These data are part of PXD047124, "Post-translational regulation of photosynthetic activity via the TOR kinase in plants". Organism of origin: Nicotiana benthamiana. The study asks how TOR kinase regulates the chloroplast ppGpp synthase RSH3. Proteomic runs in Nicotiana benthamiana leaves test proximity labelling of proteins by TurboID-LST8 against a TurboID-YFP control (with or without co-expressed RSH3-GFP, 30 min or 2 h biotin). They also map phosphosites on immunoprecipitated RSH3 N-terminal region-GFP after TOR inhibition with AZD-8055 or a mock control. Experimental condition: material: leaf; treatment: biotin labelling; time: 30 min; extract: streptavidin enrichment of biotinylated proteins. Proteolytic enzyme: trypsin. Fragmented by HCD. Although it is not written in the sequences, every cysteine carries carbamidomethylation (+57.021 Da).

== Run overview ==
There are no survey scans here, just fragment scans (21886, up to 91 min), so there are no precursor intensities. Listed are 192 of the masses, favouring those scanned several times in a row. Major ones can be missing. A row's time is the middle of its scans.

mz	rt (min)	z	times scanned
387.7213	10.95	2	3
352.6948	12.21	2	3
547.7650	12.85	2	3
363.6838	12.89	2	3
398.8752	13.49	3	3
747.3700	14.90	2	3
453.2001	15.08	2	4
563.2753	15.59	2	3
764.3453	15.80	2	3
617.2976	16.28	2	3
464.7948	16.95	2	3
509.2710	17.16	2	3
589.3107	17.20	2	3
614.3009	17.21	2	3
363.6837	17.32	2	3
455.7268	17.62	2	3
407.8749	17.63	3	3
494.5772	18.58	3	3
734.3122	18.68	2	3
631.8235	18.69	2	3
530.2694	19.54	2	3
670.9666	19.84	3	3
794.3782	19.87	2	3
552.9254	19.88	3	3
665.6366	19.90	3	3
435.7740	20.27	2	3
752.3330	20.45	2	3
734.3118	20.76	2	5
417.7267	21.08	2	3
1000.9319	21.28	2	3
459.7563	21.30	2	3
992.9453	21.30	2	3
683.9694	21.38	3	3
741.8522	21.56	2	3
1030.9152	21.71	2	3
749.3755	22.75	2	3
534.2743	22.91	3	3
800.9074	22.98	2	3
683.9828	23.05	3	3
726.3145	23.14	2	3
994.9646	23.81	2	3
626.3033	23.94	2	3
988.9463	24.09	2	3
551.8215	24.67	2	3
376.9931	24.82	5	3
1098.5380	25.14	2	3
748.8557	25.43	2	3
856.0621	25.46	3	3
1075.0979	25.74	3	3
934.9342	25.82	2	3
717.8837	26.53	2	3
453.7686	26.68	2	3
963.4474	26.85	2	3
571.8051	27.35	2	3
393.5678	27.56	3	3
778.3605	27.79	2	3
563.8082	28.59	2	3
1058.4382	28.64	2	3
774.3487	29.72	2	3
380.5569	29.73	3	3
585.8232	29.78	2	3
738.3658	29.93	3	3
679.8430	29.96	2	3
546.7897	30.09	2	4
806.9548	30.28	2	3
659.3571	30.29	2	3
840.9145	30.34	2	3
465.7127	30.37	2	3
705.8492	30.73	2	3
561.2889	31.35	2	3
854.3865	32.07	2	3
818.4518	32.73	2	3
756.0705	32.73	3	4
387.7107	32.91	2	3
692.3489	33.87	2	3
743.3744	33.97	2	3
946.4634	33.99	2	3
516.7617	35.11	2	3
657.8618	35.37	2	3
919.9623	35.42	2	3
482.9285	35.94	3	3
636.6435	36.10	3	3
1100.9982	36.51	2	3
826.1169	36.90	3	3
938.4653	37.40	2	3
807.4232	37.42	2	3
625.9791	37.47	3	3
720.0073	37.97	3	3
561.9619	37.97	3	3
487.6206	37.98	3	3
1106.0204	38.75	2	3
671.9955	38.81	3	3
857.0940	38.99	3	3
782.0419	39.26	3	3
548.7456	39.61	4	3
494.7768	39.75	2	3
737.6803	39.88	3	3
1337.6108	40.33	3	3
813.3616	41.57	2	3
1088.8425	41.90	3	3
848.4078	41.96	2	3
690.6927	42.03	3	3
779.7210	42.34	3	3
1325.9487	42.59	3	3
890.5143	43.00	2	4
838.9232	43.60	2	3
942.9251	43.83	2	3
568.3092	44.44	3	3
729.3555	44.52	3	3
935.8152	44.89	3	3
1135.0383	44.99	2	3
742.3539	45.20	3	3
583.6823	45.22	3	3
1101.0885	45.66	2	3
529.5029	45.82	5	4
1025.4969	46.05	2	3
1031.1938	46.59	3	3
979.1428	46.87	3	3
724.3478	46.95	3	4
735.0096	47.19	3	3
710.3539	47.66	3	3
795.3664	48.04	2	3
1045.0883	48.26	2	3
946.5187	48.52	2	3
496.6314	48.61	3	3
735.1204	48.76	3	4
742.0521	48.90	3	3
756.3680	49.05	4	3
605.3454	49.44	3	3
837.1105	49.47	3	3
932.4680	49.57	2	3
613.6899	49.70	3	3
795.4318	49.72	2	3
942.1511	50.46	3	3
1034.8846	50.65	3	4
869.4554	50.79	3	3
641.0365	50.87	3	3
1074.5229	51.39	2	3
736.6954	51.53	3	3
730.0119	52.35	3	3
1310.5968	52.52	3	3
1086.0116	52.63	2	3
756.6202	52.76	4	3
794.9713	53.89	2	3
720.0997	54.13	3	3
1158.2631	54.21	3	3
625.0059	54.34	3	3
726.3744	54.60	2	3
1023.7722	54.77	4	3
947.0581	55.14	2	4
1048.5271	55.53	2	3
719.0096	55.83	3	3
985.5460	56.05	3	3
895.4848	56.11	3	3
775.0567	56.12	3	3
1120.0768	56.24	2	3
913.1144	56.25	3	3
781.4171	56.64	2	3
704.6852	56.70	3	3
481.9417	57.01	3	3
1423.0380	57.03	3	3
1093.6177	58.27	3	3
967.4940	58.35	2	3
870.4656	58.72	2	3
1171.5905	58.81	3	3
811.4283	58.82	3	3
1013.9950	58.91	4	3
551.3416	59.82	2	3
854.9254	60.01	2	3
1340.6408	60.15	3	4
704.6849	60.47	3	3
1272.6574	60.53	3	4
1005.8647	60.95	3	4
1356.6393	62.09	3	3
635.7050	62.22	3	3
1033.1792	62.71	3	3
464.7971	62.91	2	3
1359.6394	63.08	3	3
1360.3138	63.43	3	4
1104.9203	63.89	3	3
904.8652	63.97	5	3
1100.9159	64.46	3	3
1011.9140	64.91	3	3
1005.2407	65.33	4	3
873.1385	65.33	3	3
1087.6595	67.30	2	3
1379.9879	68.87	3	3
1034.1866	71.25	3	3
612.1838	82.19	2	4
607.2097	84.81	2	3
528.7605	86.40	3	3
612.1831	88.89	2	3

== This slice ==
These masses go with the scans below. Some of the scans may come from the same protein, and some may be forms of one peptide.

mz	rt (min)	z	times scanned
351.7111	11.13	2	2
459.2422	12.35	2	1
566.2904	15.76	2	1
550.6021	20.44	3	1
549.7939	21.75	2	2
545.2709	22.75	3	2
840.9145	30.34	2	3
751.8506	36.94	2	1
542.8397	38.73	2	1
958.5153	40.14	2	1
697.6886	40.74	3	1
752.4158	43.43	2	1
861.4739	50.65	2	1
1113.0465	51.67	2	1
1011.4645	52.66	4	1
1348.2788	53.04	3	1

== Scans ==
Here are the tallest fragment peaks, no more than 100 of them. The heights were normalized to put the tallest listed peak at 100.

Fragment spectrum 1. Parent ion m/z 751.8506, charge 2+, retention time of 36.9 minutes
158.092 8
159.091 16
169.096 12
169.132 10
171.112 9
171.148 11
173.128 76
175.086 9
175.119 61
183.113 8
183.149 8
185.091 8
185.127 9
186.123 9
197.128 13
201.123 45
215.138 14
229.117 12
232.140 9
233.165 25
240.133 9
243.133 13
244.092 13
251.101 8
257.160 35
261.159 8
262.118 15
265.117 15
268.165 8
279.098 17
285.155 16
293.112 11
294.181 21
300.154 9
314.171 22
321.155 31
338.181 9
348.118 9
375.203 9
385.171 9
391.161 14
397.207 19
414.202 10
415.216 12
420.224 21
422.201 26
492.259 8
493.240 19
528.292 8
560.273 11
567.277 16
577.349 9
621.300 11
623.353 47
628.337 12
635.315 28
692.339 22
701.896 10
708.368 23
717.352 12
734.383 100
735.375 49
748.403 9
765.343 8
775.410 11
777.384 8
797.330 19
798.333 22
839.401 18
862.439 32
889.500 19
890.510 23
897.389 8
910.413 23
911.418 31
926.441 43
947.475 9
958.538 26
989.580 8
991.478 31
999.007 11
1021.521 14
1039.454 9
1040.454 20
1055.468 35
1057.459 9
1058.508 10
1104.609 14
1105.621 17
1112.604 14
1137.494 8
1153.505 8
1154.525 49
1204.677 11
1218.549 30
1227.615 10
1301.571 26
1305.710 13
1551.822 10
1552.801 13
Shortlist:
- GGGLYESFAELM[+15.9949]GR (prob. 0.90)
From: Pyruvate dehydrogenase E1 component subunit alpha (LOC104232648, A0A1U7XB99, Nicotiana sylvestris)
Peak annotations: y1-NH3 at 158.092, y1 at 175.119, y2 at 232.140, a4 at 257.160, b4 at 285.155, y4 at 492.259, y5 at 621.300, y6-CH4SO at 628.337, y6 at 692.339, y7-CH4SO at 775.410, y7 at 839.401, y8-CH4SO at 862.439, y8 at 926.441, y9-CH4SO at 991.478, y9 at 1055.468, y10 at 1218.549

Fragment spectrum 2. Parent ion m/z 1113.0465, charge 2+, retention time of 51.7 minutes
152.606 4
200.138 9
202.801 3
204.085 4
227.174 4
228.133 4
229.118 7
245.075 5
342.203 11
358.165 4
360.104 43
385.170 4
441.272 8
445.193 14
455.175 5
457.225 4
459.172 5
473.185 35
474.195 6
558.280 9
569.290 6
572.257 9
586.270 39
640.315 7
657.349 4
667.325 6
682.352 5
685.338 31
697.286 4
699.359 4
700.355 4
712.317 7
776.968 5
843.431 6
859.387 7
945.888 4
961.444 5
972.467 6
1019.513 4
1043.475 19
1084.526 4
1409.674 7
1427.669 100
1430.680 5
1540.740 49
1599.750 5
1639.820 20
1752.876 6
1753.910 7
Shortlist:
- DEDLLVLPTDAALFEDSSFK (prob. 0.90)
From: Probable L-ascorbate peroxidase 6, chloroplastic isoform X1 (LOC104233186, A0A1U7XEF1, Nicotiana sylvestris)
Peak annotations: internal LL at 227.174, internal DL at 229.118, b2 at 245.075, internal DLL at 342.203, b3 at 360.104, internal PTDA at 385.170, internal DLLV at 441.272, a4 at 445.193, b4-H2O at 455.175, b4 at 473.185, a5 at 558.280, internal PTDAAL at 569.290, b5 at 586.270, b6-H2O at 667.325, b6 at 685.338, y6 at 712.317, y7 at 859.387, y8 at 972.467, y13-H2O at 1409.674, y13 at 1427.669, y14 at 1540.740, y15 at 1639.820, y16 at 1752.876

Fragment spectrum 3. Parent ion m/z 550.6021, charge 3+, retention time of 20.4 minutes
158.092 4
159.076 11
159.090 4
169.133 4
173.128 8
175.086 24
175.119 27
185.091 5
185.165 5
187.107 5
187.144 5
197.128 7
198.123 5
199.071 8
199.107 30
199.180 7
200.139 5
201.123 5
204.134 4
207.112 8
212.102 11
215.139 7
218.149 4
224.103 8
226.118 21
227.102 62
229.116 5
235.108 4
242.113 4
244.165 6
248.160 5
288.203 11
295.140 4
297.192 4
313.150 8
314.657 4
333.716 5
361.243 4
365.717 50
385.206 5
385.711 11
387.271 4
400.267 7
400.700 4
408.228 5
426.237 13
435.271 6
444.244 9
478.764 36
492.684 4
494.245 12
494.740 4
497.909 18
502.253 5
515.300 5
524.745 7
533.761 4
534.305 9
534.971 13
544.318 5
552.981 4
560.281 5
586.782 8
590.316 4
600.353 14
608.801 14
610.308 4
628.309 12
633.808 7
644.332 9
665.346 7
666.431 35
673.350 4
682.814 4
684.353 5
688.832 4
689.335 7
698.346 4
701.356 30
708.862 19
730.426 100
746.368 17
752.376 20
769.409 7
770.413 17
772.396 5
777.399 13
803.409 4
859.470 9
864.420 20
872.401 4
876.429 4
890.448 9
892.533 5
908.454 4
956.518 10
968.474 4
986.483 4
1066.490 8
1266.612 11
Shortlist:
- SAPQSIW[+15.9949]YGEDRPK (prob. 0.40)
From: Chlorophyll a-b binding protein 36, chloroplastic (CAB36, P27494, Nicotiana tabacum), if the peptide is right
Peak annotations: b2 at 159.076, imm(W) at 159.090, y2 at 244.165, y3 at 400.267, y12³⁺ at 497.909, y8-H2O²⁺ at 524.745, y10²⁺ at 633.808, y5 at 644.332, y11-H2O²⁺ at 688.832, y11-H2O²⁺ iso1 at 689.335, y6 at 701.356, y12²⁺ at 746.368, y7 at 864.420, y8 at 1066.490, y10 at 1266.612

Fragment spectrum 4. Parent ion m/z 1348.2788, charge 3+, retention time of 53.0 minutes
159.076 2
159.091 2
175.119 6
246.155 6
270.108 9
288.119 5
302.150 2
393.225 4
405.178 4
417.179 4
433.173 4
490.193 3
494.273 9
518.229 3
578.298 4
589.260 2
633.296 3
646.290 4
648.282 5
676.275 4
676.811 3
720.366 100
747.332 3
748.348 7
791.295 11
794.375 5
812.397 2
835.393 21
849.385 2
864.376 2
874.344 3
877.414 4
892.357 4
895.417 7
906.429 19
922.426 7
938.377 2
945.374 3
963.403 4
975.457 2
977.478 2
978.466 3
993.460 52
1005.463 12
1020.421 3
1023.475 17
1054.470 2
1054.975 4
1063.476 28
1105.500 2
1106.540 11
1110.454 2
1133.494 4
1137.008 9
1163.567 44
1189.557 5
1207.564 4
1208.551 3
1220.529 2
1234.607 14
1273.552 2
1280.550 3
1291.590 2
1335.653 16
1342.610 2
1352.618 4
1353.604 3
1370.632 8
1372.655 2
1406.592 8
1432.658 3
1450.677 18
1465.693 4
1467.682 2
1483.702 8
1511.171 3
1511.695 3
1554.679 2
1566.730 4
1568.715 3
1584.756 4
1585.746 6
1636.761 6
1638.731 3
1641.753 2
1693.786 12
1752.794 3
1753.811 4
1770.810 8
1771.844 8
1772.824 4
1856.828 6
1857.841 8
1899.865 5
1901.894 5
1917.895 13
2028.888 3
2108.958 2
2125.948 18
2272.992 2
Shortlist:
- YLGPFSEQTPSYLTGEFPGDYGWDTAGLSADPETFAR (prob. 0.99)
From: Chlorophyll a-b binding protein 36, chloroplastic (CAB36, P27494, Nicotiana tabacum)
Peak annotations: internal TG at 159.076, imm(W) at 159.091, y1 at 175.119, y2 at 246.155, internal PGD at 270.108, internal TGE at 288.119, internal GPF at 302.150, y3 at 393.225, internal FPGD at 417.179, internal PGDY at 433.173, internal PGDYG at 490.193, y4 at 494.273, b5 at 578.298, internal PFSEQ at 589.260, internal PGDYGW at 676.275, y6 at 720.366, b7 at 794.375, y7 at 835.393, y8 at 906.429, b8 at 922.426, y9-H2O at 975.457, y9 at 993.460, b9-H2O at 1005.463, b9 at 1023.475, y20-H2O²⁺ at 1054.470, y20-NH3²⁺ at 1054.975, y20²⁺ at 1063.476, y10 at 1106.540, y21²⁺ at 1137.008, y11 at 1163.567, b11-H2O at 1189.557, b11 at 1207.564, y12 at 1234.607, y24²⁺ at 1280.550, y13 at 1335.653, prec-NH3³⁺ at 1342.610, b12-H2O at 1352.618, b12-NH3 at 1353.604, b12 at 1370.632, y14-H2O at 1432.658, y14 at 1450.677, b13-H2O at 1465.693, b13 at 1483.702, b14-H2O at 1566.730, b14 at 1584.756, b14 iso1 at 1585.746, y15 at 1636.761, b15 at 1641.753, y16 at 1693.786, b16-H2O at 1752.794, b16-NH3 at 1753.811, b16 at 1770.810, y17 at 1856.828, y17 iso1 at 1857.841, b17-H2O at 1899.865, b17 at 1917.895, y19 at 2028.888, y20 at 2125.948, y21 at 2272.992

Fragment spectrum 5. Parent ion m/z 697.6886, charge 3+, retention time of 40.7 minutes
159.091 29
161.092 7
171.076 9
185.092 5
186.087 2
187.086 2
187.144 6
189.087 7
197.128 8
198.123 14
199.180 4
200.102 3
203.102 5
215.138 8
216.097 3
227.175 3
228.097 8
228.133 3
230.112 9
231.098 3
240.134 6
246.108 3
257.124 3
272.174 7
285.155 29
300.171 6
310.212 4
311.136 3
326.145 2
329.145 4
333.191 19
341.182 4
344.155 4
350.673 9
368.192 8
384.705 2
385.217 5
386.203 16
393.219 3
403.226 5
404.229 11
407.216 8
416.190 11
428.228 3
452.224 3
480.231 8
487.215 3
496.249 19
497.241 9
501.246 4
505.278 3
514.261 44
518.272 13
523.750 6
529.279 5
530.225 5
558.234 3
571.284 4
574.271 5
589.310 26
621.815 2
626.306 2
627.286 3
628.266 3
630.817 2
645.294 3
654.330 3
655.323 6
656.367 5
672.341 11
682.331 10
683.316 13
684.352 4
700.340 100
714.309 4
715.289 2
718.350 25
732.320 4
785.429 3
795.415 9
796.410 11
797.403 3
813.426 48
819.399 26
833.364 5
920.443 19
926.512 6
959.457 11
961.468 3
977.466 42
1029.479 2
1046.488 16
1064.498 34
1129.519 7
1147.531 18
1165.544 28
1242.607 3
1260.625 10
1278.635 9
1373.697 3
Shortlist: no confident match

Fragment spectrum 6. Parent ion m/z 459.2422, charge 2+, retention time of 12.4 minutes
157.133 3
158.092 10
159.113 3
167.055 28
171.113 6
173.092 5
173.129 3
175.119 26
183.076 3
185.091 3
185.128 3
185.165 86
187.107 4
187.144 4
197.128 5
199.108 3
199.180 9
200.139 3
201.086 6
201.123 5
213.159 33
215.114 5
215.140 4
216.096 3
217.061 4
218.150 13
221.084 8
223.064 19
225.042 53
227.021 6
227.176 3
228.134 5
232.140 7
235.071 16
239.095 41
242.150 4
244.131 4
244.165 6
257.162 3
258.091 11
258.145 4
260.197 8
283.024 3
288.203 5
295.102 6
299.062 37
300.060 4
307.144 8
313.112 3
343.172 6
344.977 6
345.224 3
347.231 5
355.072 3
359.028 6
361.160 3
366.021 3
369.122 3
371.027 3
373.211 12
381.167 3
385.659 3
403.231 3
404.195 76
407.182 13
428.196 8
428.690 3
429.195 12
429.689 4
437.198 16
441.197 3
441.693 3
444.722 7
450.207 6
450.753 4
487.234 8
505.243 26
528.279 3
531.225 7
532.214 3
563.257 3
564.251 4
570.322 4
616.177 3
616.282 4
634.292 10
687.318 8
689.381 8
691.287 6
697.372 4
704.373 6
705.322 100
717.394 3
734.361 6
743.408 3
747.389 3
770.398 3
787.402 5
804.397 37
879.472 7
Shortlist:
- LVAETPCK (prob. 0.99)
From: a variant or close relative of Acetyl-CoA carboxylase 1-like (LOC104211137, A0A1U7V9F9, Nicotiana sylvestris)
Peak annotations: a2 at 185.165, b2 at 213.159, y2 at 307.144, y3 at 404.195, y4-H2O at 487.234, y4 at 505.243, y6-H2O at 687.318, y6 at 705.322, y7 at 804.397

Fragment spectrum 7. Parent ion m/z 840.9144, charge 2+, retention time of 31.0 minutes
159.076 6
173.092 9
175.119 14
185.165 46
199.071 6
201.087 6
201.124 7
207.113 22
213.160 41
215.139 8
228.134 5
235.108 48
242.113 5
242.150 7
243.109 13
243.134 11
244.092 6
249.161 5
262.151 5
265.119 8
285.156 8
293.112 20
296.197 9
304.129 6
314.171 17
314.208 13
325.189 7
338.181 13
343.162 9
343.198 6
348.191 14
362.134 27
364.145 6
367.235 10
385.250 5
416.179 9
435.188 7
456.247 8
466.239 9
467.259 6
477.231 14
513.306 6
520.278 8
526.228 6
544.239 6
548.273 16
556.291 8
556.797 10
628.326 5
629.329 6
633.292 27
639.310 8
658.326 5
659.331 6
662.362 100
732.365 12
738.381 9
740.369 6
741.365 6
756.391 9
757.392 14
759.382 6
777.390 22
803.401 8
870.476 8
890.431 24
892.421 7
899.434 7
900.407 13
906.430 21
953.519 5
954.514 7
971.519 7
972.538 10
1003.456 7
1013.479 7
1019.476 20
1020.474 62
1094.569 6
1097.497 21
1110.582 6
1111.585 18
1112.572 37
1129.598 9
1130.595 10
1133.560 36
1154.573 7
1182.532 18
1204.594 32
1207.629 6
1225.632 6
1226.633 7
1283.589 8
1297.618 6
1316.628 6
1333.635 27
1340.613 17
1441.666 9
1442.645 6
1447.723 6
Shortlist:
- AYIEALNEDPVQYR (prob. 0.99)
From: Protein THYLAKOID FORMATION1, chloroplastic (LOC104224757, A0A1U7WJD5, Nicotiana sylvestris)
Peak annotations: y1 at 175.119, a2 at 207.113, b2 at 235.108, internal IEA at 314.171, internal PVQ at 325.189, y2 at 338.181, b3 at 348.191, y3 at 466.239, b4 at 477.231, a5 at 520.278, b5 at 548.273, y5 at 662.362, b7-H2O at 757.392, y6-H2O at 759.382, y6 at 777.390, y7 at 906.430, y8-NH3 at 1003.456, b9 at 1019.476, y8 at 1020.474, y9 at 1133.560, y10 at 1204.594, y11 at 1333.635

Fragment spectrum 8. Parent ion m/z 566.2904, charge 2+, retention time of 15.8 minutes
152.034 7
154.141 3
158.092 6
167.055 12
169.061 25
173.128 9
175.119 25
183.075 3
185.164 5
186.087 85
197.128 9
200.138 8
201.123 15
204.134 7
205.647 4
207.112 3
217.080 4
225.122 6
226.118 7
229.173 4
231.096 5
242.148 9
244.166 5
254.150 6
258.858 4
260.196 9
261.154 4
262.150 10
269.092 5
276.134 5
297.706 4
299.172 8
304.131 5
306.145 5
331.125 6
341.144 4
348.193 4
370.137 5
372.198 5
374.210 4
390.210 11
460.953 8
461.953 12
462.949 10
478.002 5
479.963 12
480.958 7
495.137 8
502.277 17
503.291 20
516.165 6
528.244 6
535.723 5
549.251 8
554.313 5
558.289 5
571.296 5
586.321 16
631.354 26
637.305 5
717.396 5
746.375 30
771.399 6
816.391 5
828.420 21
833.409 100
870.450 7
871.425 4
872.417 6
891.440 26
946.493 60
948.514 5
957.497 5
Shortlist:
- GQISDQLQSR (prob. 0.99)
From: Serine protease SPPA, chloroplastic isoform X2 (LOC104235361, A0A1U7X5M3, Nicotiana sylvestris)
Peak annotations: a2 at 158.092, b2-NH3 at 169.061, internal IS-CO at 173.128, y1 at 175.119, b2 at 186.087, internal IS at 201.123, internal QI at 242.148, y2 at 262.150, b3 at 299.172, internal SDQ at 331.125, y3-H2O at 372.198, y3 at 390.210, y4 at 503.291, y5 at 631.354, y6 at 746.375, y7-NH3 at 816.391, y7 at 833.409, y8 at 946.493

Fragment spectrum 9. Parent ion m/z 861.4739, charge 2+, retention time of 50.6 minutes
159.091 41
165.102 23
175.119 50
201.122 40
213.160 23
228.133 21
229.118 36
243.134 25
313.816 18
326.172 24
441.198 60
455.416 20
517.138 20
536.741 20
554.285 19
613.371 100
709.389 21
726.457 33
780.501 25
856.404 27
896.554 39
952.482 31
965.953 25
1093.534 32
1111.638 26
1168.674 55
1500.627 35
Shortlist:
- [-17.0265]-QTLDLGNTGLLPLEVR (prob. 0.99)
From: Selenium-binding protein 1-like (LOC104211605, A0A1U7UXV1, Nicotiana sylvestris)
Peak annotations: y1 at 175.119, internal LD-CO at 201.122, internal LD at 229.118, internal LE at 243.134, b3 at 326.172, b4 at 441.198, b5 at 554.285, y5 at 613.371, y6 at 726.457, y8 at 896.554, y10 at 1111.638, y11 at 1168.674

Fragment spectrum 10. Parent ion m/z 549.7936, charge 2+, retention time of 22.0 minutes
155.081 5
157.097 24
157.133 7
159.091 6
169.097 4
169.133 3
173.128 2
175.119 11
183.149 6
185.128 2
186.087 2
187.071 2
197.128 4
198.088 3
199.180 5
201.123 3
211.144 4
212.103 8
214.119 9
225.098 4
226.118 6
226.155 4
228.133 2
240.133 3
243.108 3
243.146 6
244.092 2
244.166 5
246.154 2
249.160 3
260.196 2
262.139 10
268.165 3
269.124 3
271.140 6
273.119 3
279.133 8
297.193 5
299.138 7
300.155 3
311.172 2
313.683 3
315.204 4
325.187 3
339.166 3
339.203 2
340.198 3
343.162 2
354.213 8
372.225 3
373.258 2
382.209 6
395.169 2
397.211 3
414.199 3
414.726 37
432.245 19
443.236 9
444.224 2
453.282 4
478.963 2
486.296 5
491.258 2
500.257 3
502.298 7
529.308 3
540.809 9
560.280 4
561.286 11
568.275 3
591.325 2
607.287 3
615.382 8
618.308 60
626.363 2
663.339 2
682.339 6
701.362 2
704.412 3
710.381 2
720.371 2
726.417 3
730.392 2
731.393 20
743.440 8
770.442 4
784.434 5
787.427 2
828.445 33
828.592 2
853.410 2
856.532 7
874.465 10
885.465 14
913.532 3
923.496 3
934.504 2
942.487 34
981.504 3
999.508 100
Shortlist:
- VGGGPLGEGLDK (prob. 0.99)
From: Chlorophyll a-b binding protein 36, chloroplastic (CAB36, P27494, Nicotiana tabacum)
Peak annotations: internal GP at 155.081, b2 at 157.097, internal PL-CO at 183.149, internal GE at 187.071, internal PL at 211.144, internal GGP at 212.103, b3 at 214.119, a4 at 243.146, internal GEG at 244.092, y2 at 262.139, internal GPL at 268.165, internal GGGP at 269.124, b4 at 271.140, internal LGE at 300.155, internal GGPL at 325.187, y8²⁺ at 414.726, y4 at 432.245, y9²⁺ at 443.236, y11-H2O²⁺ at 491.258, y11²⁺ at 500.257, y5 at 561.286, y6 at 618.308, y7 at 731.393, y8 at 828.445, y9 at 885.465, y10 at 942.487, y11-H2O at 981.504, y11 at 999.508

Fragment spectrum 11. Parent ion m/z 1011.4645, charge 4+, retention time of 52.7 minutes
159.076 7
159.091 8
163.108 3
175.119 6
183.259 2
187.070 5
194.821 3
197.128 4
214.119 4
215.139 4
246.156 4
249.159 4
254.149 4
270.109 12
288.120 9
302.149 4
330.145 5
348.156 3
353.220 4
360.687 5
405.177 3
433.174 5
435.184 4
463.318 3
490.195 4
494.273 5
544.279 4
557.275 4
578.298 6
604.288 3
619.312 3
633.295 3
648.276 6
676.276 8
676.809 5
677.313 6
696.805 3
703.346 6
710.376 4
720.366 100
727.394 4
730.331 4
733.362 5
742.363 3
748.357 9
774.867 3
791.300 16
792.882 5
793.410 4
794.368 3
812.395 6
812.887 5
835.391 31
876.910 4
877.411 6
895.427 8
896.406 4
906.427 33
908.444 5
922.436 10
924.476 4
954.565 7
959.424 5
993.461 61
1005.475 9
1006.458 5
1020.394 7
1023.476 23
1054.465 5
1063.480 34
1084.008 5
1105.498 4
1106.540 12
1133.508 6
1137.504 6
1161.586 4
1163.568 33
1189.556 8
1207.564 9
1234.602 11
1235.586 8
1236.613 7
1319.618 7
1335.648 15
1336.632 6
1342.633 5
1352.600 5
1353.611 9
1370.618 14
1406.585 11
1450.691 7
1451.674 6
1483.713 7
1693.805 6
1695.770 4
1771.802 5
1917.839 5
Same neutral mass as scan 4, in a different charge state and at about the same time. Shared peaks include scan 4's y9, y10, y11, y12, y13, y14, y16 and y20²⁺.
Shortlist:
- YLGPFSEQTPSYLTGEFPGDYGWDTAGLSADPETFAR (prob. 0.99)
From: Chlorophyll a-b binding protein 36, chloroplastic (CAB36, P27494, Nicotiana tabacum)
Peak annotations: internal TG at 159.076, imm(W) at 159.091, y1 at 175.119, internal GE at 187.070, internal LT-H2O at 197.128, internal LT at 215.139, y2 at 246.156, a2 at 249.159, internal PGD at 270.109, internal TGE at 288.120, internal GPF at 302.149, internal PSY-H2O at 330.145, internal PSY at 348.156, y6²⁺ at 360.687, internal PGDY at 433.174, internal TGEF at 435.184, internal PGDYG at 490.195, y4 at 494.273, b5 at 578.298, internal PSYLTG at 619.312, internal PGDYGW at 676.276, y6-NH3 at 703.346, y6 at 720.366, b7 at 794.368, y7 at 835.391, y8 at 906.427, b8 at 922.436, y9 at 993.461, b9-H2O at 1005.475, b9-NH3 at 1006.458, b9 at 1023.476, y20-H2O²⁺ at 1054.465, y20²⁺ at 1063.480, y10 at 1106.540, y11 at 1163.568, b11-H2O at 1189.556, b11 at 1207.564, y12 at 1234.602, y13 at 1335.648, a12 at 1342.633, b12-H2O at 1352.600, b12-NH3 at 1353.611, b12 at 1370.618, y14 at 1450.691, b13 at 1483.713, y16 at 1693.805

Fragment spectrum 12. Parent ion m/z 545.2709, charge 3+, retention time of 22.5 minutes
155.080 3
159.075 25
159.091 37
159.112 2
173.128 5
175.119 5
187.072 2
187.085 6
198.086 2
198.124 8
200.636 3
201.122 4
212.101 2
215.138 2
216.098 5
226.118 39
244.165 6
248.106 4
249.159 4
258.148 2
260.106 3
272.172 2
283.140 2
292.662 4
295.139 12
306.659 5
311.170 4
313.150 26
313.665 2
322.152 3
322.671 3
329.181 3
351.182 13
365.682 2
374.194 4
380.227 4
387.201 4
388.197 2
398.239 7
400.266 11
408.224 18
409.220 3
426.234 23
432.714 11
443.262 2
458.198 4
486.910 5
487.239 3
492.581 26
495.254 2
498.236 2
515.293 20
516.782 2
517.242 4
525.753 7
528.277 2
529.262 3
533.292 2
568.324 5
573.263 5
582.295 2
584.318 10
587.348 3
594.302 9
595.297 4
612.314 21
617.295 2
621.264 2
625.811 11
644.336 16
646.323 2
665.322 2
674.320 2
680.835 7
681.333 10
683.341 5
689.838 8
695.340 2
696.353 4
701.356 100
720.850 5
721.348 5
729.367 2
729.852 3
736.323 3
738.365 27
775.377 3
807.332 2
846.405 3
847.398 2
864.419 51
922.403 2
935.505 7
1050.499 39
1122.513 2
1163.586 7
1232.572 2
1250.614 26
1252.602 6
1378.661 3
Shortlist:
- SAPQSIWYGEDRPK (prob. 0.99)
From: Chlorophyll a-b binding protein 36, chloroplastic (CAB36, P27494, Nicotiana tabacum)
Peak annotations: b2 at 159.075, imm(W) at 159.091, internal SI-CO at 173.128, internal GE at 187.072, internal QS-H2O at 198.086, internal PQ-CO at 198.124, y3²⁺ at 200.636, internal SI at 201.122, internal QS at 216.098, internal PQ at 226.118, y2 at 244.165, y4²⁺ at 258.148, internal PQS-H2O at 295.139, internal QSI-H2O at 311.170, internal PQS at 313.150, y5-H2O²⁺ at 313.665, y5²⁺ at 322.671, internal QSI at 329.181, y6²⁺ at 351.182, internal SIW at 387.201, y3 at 400.266, internal PQSI at 426.234, y7²⁺ at 432.714, internal GEDR at 458.198, y12³⁺ at 492.581, y4 at 515.293, y8-NH3²⁺ at 517.242, y8²⁺ at 525.753, y9²⁺ at 582.295, internal PQSIW at 612.314, y10-NH3²⁺ at 617.295, y10²⁺ at 625.811, y5 at 644.336, y11-H2O²⁺ at 680.835, y11-NH3²⁺ at 681.333, y6-H2O at 683.341, y11²⁺ at 689.838, y6 at 701.356, y12-H2O²⁺ at 729.367, y12-NH3²⁺ at 729.852, y12²⁺ at 738.365, internal PQSIWY at 775.377, y7-H2O at 846.405, y7-NH3 at 847.398, y7 at 864.419, y8 at 1050.499, y9 at 1163.586, y10 at 1250.614, y11 at 1378.661

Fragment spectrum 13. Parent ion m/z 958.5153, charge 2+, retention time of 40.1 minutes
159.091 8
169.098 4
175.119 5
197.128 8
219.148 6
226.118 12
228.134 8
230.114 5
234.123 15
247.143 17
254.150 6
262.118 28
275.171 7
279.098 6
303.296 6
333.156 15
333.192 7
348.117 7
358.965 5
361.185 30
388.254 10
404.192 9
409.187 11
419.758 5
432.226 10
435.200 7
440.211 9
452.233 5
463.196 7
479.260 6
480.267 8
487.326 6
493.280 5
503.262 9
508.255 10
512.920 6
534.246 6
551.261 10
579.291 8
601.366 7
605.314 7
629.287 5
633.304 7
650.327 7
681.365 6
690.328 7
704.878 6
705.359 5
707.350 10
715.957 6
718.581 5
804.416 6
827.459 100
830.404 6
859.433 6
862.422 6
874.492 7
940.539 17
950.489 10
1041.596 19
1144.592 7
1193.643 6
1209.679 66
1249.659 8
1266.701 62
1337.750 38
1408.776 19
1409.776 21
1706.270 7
Shortlist:
- VFNFAAGPATLPENVLQK (prob. 0.99)
From: Phosphoserine aminotransferase (LOC104239752, A0A1U7Y0M1, Nicotiana sylvestris)
Peak annotations: internal PA at 169.098, a2 at 219.148, internal AGP at 226.118, internal FN-CO at 234.123, b2 at 247.143, internal FN at 262.118, y2 at 275.171, internal NFA at 333.156, a3 at 333.192, b3 at 361.185, y3 at 388.254, internal NFAA at 404.192, internal FNF at 409.187, internal PENV at 440.211, y4 at 487.326, b4 at 508.255, b5 at 579.291, y5 at 601.366, b6-NH3 at 633.304, b6 at 650.327, b7-NH3 at 690.328, b7 at 707.350, y7 at 827.459, y8 at 940.539, y9 at 1041.596, y11 at 1209.679, y12 at 1266.701, y13 at 1337.750, y14 at 1408.776, y14 iso1 at 1409.776

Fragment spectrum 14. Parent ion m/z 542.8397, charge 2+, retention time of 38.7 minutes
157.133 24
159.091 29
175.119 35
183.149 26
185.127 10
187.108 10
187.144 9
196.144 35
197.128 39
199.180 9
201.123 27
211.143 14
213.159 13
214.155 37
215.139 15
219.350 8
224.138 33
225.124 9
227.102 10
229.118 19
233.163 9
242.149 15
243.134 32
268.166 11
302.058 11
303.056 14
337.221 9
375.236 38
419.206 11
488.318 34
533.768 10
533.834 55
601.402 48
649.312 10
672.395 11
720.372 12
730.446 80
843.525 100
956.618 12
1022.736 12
Shortlist:
- QLIELLSIR (prob. 0.99)
From: Uncharacterized protein LOC104223983 (LOC104223983, A0A1U7WHX5, Nicotiana sylvestris)
Peak annotations: y1 at 175.119, internal LS at 201.123, a2 at 214.155, internal IE-CO at 215.139, b2-H2O at 224.138, b2-NH3 at 225.124, b2 at 242.149, internal IE at 243.134, b3-H2O at 337.221, y3 at 375.236, y4 at 488.318, prec-H2O²⁺ at 533.834, y5 at 601.402, y6 at 730.446, y7 at 843.525, y8 at 956.618

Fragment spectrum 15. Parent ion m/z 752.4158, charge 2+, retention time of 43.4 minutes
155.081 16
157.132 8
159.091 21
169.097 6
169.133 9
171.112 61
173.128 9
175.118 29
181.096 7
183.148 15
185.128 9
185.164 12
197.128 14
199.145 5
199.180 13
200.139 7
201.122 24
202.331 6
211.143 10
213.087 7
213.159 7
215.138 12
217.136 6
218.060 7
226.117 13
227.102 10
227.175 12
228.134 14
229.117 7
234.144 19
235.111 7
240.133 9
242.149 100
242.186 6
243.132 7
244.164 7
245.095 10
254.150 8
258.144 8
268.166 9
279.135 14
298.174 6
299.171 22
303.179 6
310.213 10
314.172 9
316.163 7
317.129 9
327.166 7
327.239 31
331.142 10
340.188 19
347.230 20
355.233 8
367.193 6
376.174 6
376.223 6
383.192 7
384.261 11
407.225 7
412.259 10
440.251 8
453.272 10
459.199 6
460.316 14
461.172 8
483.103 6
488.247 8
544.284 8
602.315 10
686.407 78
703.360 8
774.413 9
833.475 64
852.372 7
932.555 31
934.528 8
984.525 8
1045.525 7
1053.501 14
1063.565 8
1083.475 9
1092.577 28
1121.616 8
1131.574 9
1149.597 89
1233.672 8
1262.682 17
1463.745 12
Shortlist:
- LGALGCVFPEILSK (prob. 0.99)
From: Chlorophyll a-b binding protein 36, chloroplastic (CAB36, P27494, Nicotiana tabacum)
Peak annotations: internal AL-CO at 157.132, b2 at 171.112, internal LS-CO at 173.128, internal AL at 185.128, internal IL-CO at 199.180, internal LS at 201.122, internal EI-CO at 215.138, internal GC at 218.060, internal PE at 227.102, internal IL at 227.175, y2 at 234.144, b3 at 242.149, internal EI at 243.132, internal GALG at 299.171, internal GCV at 317.129, a4 at 327.239, internal LGC at 331.142, internal PEI at 340.188, y3 at 347.230, b4 at 355.233, a5 at 384.261, b5 at 412.259, internal PEIL at 453.272, y4 at 460.316, y6 at 686.407, y7 at 833.475, y8 at 932.555, y9 at 1092.577, y10-H2O at 1131.574, y10 at 1149.597, y11 at 1262.682

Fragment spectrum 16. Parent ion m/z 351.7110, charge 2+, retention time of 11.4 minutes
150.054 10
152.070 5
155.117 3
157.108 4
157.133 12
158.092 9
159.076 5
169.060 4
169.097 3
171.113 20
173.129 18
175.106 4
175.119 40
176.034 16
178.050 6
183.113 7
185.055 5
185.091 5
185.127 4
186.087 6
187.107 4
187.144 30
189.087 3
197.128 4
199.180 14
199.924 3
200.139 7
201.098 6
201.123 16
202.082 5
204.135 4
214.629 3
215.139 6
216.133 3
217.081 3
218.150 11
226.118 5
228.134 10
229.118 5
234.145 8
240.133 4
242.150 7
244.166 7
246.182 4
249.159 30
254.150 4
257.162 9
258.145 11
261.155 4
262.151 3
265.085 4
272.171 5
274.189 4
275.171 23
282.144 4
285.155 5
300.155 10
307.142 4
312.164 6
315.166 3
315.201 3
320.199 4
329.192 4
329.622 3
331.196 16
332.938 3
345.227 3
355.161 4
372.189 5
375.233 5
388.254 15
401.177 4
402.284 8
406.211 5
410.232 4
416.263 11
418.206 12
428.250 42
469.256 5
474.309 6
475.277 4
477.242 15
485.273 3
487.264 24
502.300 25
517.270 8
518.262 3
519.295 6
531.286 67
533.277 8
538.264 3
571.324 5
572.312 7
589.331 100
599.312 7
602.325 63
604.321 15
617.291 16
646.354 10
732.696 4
Shortlist:
- LSNLGAK (prob. 0.95)
From: Probable L-ascorbate peroxidase 6, chloroplastic isoform X1 (LOC104233186, A0A1U7XEF1, Nicotiana sylvestris)
Peak annotations: a2 at 173.129, b2-H2O at 183.113, y2-H2O at 200.139, b2 at 201.123, y2 at 218.150, internal LGA at 242.150, y3-H2O at 257.162, y3-NH3 at 258.145, y3 at 275.171, internal NLG at 285.155, b3 at 315.166, internal SNLG at 372.189, y4 at 388.254, b4 at 428.250, b5 at 485.273, y5 at 502.300, y6-H2O at 571.324, y6 at 589.331

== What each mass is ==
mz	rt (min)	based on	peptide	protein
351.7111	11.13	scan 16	LSNLGAK	Probable L-ascorbate peroxidase 6, chloroplastic isoform X1 (A0A1U7XEF1)
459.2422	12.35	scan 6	LVAETPCK	a variant or close relative of Acetyl-CoA carboxylase 1-like (A0A1U7V9F9)
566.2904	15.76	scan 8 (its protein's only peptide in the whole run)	GQISDQLQSR	Serine protease SPPA, chloroplastic isoform X2 (A0A1U7X5M3) (rests on one peptide)
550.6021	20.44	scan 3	SAPQSIW[+15.9949]YGEDRPK (only a guess)	CAB36, if the peptide is right
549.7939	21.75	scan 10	VGGGPLGEGLDK	CAB36
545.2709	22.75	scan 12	SAPQSIWYGEDRPK	CAB36
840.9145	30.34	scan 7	AYIEALNEDPVQYR	Protein THYLAKOID FORMATION1, chloroplastic (A0A1U7WJD5)
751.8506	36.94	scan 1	GGGLYESFAELM[+15.9949]GR	Pyruvate dehydrogenase E1 component subunit alpha (A0A1U7XB99)
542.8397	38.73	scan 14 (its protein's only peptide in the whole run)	QLIELLSIR	Uncharacterized protein LOC104223983 (A0A1U7WHX5) (rests on one peptide)
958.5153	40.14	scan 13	VFNFAAGPATLPENVLQK	Phosphoserine aminotransferase (A0A1U7Y0M1)
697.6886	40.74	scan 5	unlabelled	-
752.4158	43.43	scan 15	LGALGCVFPEILSK	CAB36
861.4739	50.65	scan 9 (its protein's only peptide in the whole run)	[-17.0265]-QTLDLGNTGLLPLEVR	Selenium-binding protein 1-like (A0A1U7UXV1) (rests on one peptide)
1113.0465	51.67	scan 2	DEDLLVLPTDAALFEDSSFK	Probable L-ascorbate peroxidase 6, chloroplastic isoform X1 (A0A1U7XEF1)
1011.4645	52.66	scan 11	YLGPFSEQTPSYLTGEFPGDYGWDTAGLSADPETFAR	CAB36
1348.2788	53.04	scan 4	YLGPFSEQTPSYLTGEFPGDYGWDTAGLSADPETFAR	CAB36

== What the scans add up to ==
- Scans 2 and 16: 2 peptides of Probable L-ascorbate peroxidase 6, chloroplastic isoform X1 (LOC104233186, A0A1U7XEF1, Nicotiana sylvestris). These scans cover residues 306-325 and 349-355 of its 435 residues.
- Scans 4, 10, 11, 12 and 15: 4 peptides of Chlorophyll a-b binding protein 36, chloroplastic (CAB36, P27494, Nicotiana tabacum). These scans cover residues 43-93, 107-120 and 176-187 of its 265 residues. Scan 3 may belong here too.